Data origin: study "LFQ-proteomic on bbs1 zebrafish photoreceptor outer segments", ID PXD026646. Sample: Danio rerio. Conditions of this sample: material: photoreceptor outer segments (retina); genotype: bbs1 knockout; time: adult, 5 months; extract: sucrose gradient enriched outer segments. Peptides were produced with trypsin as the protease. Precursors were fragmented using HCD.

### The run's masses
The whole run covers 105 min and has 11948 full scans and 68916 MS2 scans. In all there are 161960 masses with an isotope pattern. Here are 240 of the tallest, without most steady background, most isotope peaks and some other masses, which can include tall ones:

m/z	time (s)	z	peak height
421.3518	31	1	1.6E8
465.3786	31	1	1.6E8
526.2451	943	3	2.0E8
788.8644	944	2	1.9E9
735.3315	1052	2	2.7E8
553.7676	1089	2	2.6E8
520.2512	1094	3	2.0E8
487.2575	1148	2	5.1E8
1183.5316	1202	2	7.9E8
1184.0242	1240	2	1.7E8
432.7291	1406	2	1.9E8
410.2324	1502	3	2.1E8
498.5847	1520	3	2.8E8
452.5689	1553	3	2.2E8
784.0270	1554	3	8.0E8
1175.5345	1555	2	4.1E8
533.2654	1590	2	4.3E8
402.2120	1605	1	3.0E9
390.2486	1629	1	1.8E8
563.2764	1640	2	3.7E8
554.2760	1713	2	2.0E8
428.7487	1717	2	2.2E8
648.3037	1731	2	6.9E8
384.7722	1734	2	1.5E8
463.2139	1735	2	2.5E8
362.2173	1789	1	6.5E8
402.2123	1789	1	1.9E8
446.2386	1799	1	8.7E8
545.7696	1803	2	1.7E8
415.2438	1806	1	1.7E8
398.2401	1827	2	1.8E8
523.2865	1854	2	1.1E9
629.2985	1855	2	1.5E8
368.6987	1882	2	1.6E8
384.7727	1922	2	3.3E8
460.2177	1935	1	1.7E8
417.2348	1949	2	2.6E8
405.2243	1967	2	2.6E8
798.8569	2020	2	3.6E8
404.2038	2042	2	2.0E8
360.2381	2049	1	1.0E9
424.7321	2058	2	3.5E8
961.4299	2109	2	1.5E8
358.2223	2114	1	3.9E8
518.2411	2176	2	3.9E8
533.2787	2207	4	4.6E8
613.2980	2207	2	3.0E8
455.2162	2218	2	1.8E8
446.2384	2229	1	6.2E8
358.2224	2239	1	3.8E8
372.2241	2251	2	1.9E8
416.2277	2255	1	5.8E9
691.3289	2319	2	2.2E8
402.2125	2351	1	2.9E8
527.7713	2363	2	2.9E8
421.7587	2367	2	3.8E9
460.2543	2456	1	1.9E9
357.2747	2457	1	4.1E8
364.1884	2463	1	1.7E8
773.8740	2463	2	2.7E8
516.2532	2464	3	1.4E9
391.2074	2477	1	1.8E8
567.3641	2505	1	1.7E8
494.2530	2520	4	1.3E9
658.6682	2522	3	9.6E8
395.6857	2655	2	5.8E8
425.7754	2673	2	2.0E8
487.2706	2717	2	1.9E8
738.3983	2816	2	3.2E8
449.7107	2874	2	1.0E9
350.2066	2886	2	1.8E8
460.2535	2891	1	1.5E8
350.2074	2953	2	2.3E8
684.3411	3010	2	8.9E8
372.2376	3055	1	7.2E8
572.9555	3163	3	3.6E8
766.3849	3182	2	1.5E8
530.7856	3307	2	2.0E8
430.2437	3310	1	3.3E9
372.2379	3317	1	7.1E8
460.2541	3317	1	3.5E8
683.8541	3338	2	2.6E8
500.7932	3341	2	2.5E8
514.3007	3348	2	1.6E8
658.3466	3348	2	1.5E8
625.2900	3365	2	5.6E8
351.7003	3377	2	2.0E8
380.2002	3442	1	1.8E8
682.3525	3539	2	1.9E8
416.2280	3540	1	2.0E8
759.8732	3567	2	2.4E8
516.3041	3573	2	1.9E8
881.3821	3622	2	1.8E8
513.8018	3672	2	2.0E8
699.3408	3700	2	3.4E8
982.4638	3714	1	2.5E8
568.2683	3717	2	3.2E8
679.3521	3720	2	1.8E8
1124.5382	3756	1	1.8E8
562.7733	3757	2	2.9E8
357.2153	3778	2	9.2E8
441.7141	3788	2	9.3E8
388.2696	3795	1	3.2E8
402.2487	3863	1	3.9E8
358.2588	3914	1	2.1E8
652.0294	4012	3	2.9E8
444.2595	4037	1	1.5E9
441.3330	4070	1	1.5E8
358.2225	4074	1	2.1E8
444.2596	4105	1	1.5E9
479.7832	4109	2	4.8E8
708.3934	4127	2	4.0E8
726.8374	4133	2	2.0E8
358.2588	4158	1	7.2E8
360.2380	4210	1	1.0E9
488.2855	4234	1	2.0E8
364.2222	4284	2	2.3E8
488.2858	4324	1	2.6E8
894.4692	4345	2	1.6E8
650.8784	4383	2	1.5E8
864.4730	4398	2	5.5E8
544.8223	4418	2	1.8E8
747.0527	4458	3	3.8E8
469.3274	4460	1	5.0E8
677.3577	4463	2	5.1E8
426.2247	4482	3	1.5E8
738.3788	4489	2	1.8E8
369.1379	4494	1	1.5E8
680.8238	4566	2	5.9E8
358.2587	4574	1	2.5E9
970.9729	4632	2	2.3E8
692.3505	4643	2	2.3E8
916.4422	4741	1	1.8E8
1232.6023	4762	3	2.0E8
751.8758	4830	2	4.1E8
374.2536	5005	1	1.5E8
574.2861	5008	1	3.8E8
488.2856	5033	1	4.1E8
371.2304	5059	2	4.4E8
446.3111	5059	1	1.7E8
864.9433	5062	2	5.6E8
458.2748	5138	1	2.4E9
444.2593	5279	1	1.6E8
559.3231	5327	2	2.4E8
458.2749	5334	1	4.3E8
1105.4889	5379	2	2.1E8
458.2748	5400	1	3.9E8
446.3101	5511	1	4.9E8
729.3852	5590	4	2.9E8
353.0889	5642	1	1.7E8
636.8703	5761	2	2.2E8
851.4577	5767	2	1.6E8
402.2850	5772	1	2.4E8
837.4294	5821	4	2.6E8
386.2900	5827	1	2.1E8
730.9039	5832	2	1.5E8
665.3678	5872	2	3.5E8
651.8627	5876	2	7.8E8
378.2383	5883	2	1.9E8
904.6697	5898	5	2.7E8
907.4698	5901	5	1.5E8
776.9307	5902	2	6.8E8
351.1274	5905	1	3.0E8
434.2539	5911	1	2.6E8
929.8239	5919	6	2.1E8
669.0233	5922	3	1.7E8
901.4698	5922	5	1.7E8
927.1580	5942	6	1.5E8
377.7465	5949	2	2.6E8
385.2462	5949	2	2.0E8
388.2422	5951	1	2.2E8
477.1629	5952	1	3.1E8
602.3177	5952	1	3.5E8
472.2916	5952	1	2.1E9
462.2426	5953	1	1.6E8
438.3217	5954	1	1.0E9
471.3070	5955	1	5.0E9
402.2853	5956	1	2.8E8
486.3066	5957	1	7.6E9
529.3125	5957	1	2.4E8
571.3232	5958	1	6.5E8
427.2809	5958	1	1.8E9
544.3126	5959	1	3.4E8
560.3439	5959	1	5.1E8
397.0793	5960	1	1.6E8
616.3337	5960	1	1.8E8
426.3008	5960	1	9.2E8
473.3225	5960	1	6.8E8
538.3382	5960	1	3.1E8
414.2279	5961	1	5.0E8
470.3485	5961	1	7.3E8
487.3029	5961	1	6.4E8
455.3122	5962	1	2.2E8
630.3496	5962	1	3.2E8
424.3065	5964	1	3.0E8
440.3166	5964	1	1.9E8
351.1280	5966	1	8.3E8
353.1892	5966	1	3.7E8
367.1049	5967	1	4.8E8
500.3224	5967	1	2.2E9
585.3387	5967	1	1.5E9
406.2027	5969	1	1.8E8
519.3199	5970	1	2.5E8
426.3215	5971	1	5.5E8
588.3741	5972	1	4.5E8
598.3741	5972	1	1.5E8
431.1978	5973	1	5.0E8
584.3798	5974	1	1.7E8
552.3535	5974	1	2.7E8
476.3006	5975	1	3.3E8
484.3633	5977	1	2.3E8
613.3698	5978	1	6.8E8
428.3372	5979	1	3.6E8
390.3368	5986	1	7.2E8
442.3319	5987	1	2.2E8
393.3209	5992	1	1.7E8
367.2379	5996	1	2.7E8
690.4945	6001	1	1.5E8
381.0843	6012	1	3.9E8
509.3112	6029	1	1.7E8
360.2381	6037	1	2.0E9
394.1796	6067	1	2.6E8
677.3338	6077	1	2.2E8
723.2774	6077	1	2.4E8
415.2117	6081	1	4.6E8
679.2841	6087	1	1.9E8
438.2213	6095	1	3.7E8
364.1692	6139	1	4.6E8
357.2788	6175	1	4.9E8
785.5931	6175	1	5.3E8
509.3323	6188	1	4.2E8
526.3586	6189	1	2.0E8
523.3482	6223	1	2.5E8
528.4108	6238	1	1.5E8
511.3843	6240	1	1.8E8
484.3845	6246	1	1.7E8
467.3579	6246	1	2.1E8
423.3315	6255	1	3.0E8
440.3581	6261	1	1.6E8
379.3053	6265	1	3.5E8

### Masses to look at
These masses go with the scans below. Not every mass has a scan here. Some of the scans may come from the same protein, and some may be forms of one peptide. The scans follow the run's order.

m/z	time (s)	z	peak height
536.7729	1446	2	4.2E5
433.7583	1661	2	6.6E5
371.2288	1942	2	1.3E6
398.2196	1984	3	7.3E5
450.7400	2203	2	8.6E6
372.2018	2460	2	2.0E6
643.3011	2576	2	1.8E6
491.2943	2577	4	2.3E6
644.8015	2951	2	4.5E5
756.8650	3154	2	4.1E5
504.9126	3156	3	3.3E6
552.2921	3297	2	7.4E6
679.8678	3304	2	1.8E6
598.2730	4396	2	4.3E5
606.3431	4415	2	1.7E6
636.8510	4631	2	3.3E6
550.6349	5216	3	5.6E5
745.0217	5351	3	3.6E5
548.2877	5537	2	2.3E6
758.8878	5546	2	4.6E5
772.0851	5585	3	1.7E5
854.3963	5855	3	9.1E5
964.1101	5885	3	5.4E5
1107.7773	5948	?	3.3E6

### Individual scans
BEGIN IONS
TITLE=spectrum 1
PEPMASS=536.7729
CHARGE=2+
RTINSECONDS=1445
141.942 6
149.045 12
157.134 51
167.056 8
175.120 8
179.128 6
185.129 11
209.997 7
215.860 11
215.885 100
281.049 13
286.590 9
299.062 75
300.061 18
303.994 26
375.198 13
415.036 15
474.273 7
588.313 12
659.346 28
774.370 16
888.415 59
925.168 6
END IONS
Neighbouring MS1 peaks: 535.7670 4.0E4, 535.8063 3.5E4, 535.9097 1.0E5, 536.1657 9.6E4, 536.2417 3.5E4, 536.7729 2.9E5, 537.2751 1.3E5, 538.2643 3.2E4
Fragment matches: y1 175.120, y3 375.198, y4 474.273, y5 588.313, y6 659.346, y7 774.370, y8 888.415, b2 185.129, a2 157.134
Peptide: AINDANVAER
Conf.: firm, 99%

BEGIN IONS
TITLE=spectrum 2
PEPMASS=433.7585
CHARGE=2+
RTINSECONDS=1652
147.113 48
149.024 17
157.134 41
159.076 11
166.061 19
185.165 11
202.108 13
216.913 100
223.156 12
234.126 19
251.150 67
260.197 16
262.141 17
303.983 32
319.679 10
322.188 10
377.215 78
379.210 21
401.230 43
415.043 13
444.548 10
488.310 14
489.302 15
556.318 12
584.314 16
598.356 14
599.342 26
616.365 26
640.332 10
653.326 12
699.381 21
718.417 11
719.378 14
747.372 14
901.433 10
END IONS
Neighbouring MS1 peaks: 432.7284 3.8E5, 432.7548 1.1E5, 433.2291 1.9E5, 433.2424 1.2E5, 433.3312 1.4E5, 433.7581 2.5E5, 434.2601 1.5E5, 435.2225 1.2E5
Fragment matches: y1 147.113, y2 262.141, y4 488.310, y5 616.365, y6^2 377.215, b2 251.150, b3 379.210, y5-18 598.356, y5-17 599.342, a2 223.156
Peptide: LHQLLDK
Conf.: firm, 98%

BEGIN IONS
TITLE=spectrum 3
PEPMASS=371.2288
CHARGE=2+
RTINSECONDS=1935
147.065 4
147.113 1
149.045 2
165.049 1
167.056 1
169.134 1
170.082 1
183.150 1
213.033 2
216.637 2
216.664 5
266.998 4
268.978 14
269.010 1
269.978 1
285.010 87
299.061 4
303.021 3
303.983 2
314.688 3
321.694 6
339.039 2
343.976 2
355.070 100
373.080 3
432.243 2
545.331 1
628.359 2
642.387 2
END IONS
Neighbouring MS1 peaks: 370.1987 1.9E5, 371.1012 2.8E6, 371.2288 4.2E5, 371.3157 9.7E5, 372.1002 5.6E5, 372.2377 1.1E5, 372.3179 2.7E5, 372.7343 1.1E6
Fragment matches: y1 147.113, y4 432.243, y5 545.331, y6 642.387, y6^2 321.694, a2 169.134
Peptide: VPLEVGK
Conf.: good, 90%

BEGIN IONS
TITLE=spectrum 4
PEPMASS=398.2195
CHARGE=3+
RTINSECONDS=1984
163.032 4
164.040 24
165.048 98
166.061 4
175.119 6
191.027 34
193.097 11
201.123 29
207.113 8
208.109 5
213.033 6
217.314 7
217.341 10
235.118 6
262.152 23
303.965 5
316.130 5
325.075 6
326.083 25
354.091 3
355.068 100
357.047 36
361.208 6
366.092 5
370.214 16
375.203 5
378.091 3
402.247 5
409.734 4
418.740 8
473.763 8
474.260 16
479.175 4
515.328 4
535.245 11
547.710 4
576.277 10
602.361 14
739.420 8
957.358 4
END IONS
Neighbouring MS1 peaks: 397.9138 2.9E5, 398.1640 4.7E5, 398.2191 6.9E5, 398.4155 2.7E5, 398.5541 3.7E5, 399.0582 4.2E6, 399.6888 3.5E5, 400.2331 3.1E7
Fragment matches: y1 175.119, y3 402.247, y4 515.328, y5 602.361, y6 739.420, y6^2 370.214, y7^2 418.740, y6-18^2 361.208, y7-18^2 409.734, y8-18^2 473.763, y8-17^2 474.260, a2 201.123
Peptide: DLQPHSIVQR
Conf.: firm, 99%

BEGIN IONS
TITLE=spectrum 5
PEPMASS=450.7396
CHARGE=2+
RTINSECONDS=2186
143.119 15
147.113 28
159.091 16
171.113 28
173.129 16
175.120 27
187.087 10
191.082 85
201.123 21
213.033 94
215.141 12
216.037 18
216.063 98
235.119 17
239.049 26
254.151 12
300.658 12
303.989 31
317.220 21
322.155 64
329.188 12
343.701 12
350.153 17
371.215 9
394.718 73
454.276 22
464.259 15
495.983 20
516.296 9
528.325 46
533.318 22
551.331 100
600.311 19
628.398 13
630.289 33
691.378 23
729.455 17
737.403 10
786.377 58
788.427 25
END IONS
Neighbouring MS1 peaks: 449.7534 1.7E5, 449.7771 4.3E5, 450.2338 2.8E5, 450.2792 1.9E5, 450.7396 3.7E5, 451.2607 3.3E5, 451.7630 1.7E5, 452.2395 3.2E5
Fragment matches: y1 147.113, y3 317.220, y4 454.276, y5 551.331, y6 737.403, b2 350.153, a2 322.155, Imm-W 159.091
Peptide: YWPHGLK
Conf.: firm, 99%

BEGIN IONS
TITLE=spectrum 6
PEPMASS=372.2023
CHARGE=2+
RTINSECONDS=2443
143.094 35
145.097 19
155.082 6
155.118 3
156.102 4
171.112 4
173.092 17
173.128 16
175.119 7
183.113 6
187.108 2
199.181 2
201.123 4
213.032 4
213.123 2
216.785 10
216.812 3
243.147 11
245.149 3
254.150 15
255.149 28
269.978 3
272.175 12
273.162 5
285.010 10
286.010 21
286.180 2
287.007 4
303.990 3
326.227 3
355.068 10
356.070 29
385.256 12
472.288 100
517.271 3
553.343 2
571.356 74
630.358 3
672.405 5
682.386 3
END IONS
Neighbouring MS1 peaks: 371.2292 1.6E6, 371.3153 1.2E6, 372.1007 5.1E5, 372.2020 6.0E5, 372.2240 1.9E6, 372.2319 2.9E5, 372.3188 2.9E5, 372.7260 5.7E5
Fragment matches: no ion series assigned
Peptide: unidentified

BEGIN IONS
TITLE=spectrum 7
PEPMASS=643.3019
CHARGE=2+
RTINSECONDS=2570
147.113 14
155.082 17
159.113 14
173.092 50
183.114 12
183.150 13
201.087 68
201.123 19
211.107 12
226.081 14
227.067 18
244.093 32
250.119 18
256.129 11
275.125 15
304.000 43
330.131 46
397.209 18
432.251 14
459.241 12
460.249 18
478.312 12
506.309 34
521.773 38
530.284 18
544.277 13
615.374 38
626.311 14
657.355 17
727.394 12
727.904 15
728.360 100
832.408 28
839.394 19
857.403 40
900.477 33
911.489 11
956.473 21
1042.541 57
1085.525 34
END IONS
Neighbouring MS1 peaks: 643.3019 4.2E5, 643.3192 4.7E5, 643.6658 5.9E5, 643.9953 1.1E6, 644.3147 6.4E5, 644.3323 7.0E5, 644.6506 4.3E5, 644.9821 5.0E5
Fragment matches: y1 147.113, y3 397.209, y4 544.277, y6 728.360, y7 857.403, y8 956.473, y9 1085.525, b2 201.087, b3 330.131, y7-18 839.394, a2 173.092
Peptide: AEEVEPSFYSK
Conf.: firm, 99%

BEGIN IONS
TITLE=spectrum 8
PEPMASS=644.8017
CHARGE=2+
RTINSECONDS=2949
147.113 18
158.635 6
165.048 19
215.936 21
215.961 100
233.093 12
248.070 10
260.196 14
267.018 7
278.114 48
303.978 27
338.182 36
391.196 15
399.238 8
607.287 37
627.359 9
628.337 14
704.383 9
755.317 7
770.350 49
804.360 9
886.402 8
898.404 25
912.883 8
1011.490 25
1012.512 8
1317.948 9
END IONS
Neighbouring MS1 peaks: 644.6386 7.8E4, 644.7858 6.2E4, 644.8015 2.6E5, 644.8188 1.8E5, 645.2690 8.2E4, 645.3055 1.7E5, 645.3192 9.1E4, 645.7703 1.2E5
Fragment matches: y2 338.182, y5 607.287, y6 770.350, y7 898.404, y8 1011.490, b2 278.114, b3 391.196
Peptide: YNLQYGPDYR
Conf.: firm, 99%

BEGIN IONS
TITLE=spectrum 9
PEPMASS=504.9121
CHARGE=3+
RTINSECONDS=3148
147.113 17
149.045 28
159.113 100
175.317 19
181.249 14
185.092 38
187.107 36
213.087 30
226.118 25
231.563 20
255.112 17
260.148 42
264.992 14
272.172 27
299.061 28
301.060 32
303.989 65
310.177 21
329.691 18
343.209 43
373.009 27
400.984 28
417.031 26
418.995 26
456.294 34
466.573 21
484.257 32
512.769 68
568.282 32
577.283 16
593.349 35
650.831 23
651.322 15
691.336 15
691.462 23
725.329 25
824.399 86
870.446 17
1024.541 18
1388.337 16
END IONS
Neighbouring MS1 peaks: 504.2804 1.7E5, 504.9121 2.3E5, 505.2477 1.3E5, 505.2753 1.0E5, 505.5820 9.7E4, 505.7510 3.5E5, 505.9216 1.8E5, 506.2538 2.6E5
Fragment matches: y2 272.172, y3 343.209, y4 456.294, y5 593.349, y7 870.446, y8^2 484.257, y9 1024.541, y9^2 512.769, y10^2 577.283, y11^2 650.831, y12^3 466.573, b2 213.087, y10-18^2 568.282, a2 185.092
Peptide: DPFEGPNYHIAPR
Conf.: firm, 99%

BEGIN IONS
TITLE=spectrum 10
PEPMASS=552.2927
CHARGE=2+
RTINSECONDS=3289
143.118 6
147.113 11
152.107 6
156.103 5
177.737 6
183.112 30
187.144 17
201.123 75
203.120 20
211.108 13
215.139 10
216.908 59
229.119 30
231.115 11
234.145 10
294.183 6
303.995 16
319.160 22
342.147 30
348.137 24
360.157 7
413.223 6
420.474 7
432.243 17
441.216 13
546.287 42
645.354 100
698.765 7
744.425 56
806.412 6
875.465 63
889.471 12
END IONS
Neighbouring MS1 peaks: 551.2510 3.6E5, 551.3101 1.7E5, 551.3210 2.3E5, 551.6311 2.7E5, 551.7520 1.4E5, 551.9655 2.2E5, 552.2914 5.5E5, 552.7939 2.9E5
Fragment matches: y1 147.113, y3 319.160, y4 432.243, y5 546.287, y6 645.354, y7 744.425, y8 875.465, b2 229.119, b3 360.157, b2-18 211.108, b3-18 342.147, b4-18 441.216, a2 201.123, internal-VM-28 203.120, internal-VM 231.115
Peptide: EVMVVNIGDK
Conf.: firm, 99%

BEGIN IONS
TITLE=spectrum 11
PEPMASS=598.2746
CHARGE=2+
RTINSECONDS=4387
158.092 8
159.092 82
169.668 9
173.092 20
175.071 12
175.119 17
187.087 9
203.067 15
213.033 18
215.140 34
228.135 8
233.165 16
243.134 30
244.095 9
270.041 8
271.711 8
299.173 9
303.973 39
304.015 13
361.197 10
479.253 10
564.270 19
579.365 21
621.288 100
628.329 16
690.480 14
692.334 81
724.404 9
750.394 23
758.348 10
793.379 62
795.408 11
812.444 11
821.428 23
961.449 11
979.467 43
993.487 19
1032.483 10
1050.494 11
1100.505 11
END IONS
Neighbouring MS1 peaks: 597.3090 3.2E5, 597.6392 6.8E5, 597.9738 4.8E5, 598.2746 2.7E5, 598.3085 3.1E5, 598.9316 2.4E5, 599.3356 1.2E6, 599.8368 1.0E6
Fragment matches: y1 175.119, y2 361.197, y5 750.394, y6 821.428, y8 993.487, b2 203.067, y1-17 158.092, a2 175.071, internal-GDA 244.095, Imm-W 159.092
Peptide: DSGDAEFLWR
Conf.: firm, 98%

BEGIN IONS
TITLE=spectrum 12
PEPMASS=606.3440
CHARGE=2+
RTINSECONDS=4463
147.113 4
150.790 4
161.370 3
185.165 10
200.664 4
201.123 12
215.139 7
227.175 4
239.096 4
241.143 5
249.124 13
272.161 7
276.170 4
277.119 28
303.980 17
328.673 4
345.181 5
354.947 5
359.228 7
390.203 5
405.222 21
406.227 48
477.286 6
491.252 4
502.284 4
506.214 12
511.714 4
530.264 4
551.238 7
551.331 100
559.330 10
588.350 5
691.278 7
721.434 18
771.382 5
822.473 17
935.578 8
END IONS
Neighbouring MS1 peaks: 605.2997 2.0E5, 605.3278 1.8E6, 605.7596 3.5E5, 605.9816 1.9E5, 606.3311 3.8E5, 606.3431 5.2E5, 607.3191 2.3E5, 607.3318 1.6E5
Fragment matches: no ion series assigned
Peptide: not identified

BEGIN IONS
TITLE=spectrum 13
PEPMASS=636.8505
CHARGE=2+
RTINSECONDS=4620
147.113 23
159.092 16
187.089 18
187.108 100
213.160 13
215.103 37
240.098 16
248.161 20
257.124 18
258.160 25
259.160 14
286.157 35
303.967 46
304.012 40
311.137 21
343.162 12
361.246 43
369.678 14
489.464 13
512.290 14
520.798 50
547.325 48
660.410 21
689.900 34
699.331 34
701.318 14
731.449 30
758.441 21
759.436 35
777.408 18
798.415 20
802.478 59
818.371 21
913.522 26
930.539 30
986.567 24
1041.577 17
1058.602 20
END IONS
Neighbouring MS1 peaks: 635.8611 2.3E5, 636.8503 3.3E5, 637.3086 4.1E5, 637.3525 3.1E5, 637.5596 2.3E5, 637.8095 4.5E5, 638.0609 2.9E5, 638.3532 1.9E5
Fragment matches: y1 147.113, y2 248.161, y3 361.246, y4 547.325, y5 660.410, y6 731.449, y7 802.478, y8 930.539, y9 1058.602, b2 215.103, b3 343.162, y8-17 913.522, y9-17 1041.577, y9-18^2 520.798, a2 187.108, internal-QQ 257.124, Imm-W 159.092
Peptide: DVQQAALWLTK
Conf.: firm, 99%

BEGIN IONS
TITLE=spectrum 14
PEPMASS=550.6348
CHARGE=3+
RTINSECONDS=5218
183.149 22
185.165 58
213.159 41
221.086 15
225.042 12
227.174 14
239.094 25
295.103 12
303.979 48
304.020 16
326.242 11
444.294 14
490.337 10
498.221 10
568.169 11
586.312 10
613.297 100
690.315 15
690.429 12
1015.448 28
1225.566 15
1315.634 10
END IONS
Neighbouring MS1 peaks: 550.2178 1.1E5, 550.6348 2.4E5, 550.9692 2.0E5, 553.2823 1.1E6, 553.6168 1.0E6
Fragment matches: y8 1015.448, y10 1225.566, y10^2 613.297, b2 213.159, b3 326.242, a2 185.165, internal-LL 227.174, internal-PLGDD 498.221
Peptide: VLLVPLGDDFRYDK
Conf.: good, 90%

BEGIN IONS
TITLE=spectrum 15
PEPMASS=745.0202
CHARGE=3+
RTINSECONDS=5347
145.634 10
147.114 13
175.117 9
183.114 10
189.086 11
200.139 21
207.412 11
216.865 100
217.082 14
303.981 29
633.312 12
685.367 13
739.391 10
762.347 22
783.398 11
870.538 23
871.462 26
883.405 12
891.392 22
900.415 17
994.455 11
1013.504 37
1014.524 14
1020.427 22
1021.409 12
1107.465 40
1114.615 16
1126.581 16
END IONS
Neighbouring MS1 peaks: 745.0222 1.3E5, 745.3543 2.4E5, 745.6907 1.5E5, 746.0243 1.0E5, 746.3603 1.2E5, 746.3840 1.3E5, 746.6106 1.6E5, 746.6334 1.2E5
Fragment matches: y1 147.114, y5 633.312, y6 762.347, y7 891.392, y8 1020.427, y9 1107.465, b8 900.415, b9 1013.504, b10 1126.581, b17^2 994.455, b8-17 883.405, a2 200.139, internal-SE-28 189.086, internal-SE 217.082
Peptide: NLYDHISGLLSEEEEEEVK
Conf.: firm, 99%

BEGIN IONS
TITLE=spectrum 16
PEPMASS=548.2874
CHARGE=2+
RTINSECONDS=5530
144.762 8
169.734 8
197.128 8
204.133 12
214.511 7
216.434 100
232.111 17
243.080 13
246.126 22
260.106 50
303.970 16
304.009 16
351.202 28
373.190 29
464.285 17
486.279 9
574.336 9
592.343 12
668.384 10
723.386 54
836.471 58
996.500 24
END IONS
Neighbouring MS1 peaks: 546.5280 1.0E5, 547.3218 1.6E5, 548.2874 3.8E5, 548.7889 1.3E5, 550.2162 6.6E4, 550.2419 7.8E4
Fragment matches: y2 204.133, y3 351.202, y4 464.285, y5 592.343, y6 723.386, y7 836.471, y8 996.500, b2 260.106, b3 373.190, a2 232.111
Peptide: VC[Carbamidomethyl]IMQLFGK
Conf.: firm, 99%

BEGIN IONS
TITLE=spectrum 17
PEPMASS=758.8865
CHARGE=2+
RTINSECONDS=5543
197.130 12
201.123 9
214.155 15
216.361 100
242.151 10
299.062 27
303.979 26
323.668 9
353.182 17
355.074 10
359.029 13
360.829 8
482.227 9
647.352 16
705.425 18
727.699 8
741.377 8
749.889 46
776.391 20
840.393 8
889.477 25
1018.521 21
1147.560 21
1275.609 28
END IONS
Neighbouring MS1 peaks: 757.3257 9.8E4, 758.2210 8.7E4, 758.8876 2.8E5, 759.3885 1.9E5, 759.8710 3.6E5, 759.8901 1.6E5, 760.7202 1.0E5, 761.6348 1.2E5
Fragment matches: y5 647.352, y6 776.391, y7 889.477, y8 1018.521, y9 1147.560, y10 1275.609, b2 242.151, b6 741.377, b3-17 353.182, b4-17 482.227, a2 214.155, prec-18^2 749.889
Peptide: QLQEELEMLVER
Conf.: firm, 99%

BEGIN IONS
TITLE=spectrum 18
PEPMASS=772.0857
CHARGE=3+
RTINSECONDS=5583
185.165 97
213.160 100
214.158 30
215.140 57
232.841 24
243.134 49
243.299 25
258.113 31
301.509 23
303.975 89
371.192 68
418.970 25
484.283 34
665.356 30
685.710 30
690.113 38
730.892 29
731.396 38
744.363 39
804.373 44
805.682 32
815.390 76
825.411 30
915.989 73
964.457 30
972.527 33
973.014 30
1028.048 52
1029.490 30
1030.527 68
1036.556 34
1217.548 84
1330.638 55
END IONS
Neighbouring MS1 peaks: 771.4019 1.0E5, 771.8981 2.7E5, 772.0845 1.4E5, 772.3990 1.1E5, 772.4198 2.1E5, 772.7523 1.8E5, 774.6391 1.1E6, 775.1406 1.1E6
Fragment matches: y12^2 730.892, y16^2 972.527, y17^2 1036.556, b2 243.134, b3 371.192, b4 484.283, b15^2 915.989, b17^2 1028.048, y11-18^2 665.356, a2 215.140, y12^2+i 731.396
Peptide: IEQLEQLLEENHQIISHIK
Conf.: good, 90%

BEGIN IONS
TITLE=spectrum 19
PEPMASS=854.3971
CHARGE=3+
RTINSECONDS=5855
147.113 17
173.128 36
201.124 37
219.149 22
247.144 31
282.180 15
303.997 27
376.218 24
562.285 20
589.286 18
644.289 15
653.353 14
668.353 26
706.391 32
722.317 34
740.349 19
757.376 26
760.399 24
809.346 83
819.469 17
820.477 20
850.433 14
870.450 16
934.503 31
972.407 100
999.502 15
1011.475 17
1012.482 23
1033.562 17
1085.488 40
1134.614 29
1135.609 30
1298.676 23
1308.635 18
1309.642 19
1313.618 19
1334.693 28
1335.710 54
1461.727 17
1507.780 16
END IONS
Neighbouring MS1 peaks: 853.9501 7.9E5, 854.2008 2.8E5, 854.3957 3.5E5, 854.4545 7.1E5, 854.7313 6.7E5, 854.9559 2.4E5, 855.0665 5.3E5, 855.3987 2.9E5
Fragment matches: y1 147.113, y3 376.218, y5 562.285, y6 722.317, y7 809.346, y8 972.407, y9 1085.488, b6 644.289, b7 757.376, b8 870.450, b9 999.502, b12 1313.618, b7-17 740.349
Peptide: LNSAEEILEQADYLYSC[Carbamidomethyl]GETQK
Conf.: firm, 99%

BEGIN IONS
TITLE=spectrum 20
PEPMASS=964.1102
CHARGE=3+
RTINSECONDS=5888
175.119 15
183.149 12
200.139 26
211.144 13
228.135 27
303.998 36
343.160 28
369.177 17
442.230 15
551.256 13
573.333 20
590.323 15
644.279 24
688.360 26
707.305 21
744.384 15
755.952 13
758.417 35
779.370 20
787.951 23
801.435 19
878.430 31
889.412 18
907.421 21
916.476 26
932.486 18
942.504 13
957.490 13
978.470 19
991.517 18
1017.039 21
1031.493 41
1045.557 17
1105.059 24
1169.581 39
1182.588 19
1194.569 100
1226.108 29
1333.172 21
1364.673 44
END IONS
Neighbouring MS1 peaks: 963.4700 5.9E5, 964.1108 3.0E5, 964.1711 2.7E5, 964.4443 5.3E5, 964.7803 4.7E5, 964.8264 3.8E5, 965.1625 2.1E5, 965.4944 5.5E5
Fragment matches: y1 175.119, y5 573.333, y6 688.360, y7 801.435, y8 916.476, y9 1031.493, y10 1194.569, y12 1364.673, b2 211.144, b6 707.305, b8 907.421, b9 978.470, b8-18 889.412, a2 183.149
Peptide: PLYSMDTVASSENMGIYDDIDADVLR
Conf.: good, 90%

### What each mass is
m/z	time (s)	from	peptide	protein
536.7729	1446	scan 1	AINDANVAER	man2a2
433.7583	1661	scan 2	LHQLLDK	rmdn1
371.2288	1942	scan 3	VPLEVGK	edf1
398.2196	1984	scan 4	DLQPHSIVQR	nrip2
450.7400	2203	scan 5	YWPHGLK	opn1lw1 (or a close relative)
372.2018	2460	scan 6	unknown	-
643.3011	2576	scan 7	AEEVEPSFYSK	rmdn1
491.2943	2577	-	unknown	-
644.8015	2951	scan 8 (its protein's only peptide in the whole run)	YNLQYGPDYR	pcdh1gb2 (rests on one peptide)
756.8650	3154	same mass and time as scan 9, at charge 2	DPFEGPNYHIAPR	opn1lw1 (or a close relative)
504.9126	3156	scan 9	DPFEGPNYHIAPR	opn1lw1 (or a close relative)
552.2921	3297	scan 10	EVMVVNIGDK	atp5f1c
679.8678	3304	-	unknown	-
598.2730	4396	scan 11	DSGDAEFLWR	rmdn1
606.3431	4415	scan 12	unknown	-
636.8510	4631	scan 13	DVQQAALWLTK	rmdn1
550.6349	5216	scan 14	VLLVPLGDDFRYDK	man2a2
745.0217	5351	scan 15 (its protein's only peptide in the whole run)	NLYDHISGLLSEEEEEEVK	uqcc4 (rests on one peptide)
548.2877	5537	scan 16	VC[Carbamidomethyl]IMQLFGK	opn1lw1 (or a close relative)
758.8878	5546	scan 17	QLQEELEMLVER	psmd2
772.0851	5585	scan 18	IEQLEQLLEENHQIISHIK	man2a2
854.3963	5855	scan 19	LNSAEEILEQADYLYSC[Carbamidomethyl]GETQK	rmdn1
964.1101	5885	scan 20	PLYSMDTVASSENMGIYDDIDADVLR	atp5f1c
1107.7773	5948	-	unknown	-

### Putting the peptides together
- Scans 1, 14 and 18: 3 peptides of Alpha-mannosidase 2x isoform X1 (man2a2, A0AC58IXE3). These scans cover residues 54-72, 390-399 and 418-431 of its 1177 residues.
- Scans 2, 7, 11, 13 and 19: 5 peptides of Regulator of microtubule dynamics protein 1 (rmdn1, A7MBU4). These scans cover residues 65-93, 96-105, 234-244 and 258-268 of its 295 residues.
- Scans 5, 9 and 16: 3 peptides of Red-sensitive opsin-1 (opn1lw1, Q9W6A7). These scans cover residues 35-47, 191-197 and 328-336 of its 357 residues. Each could also come from a close relative.
- Scans 10 and 20: 2 peptides of ATP synthase subunit gamma (atp5f1c, A0A8M1P526). These scans cover residues 122-131 and 197-222 of its 293 residues.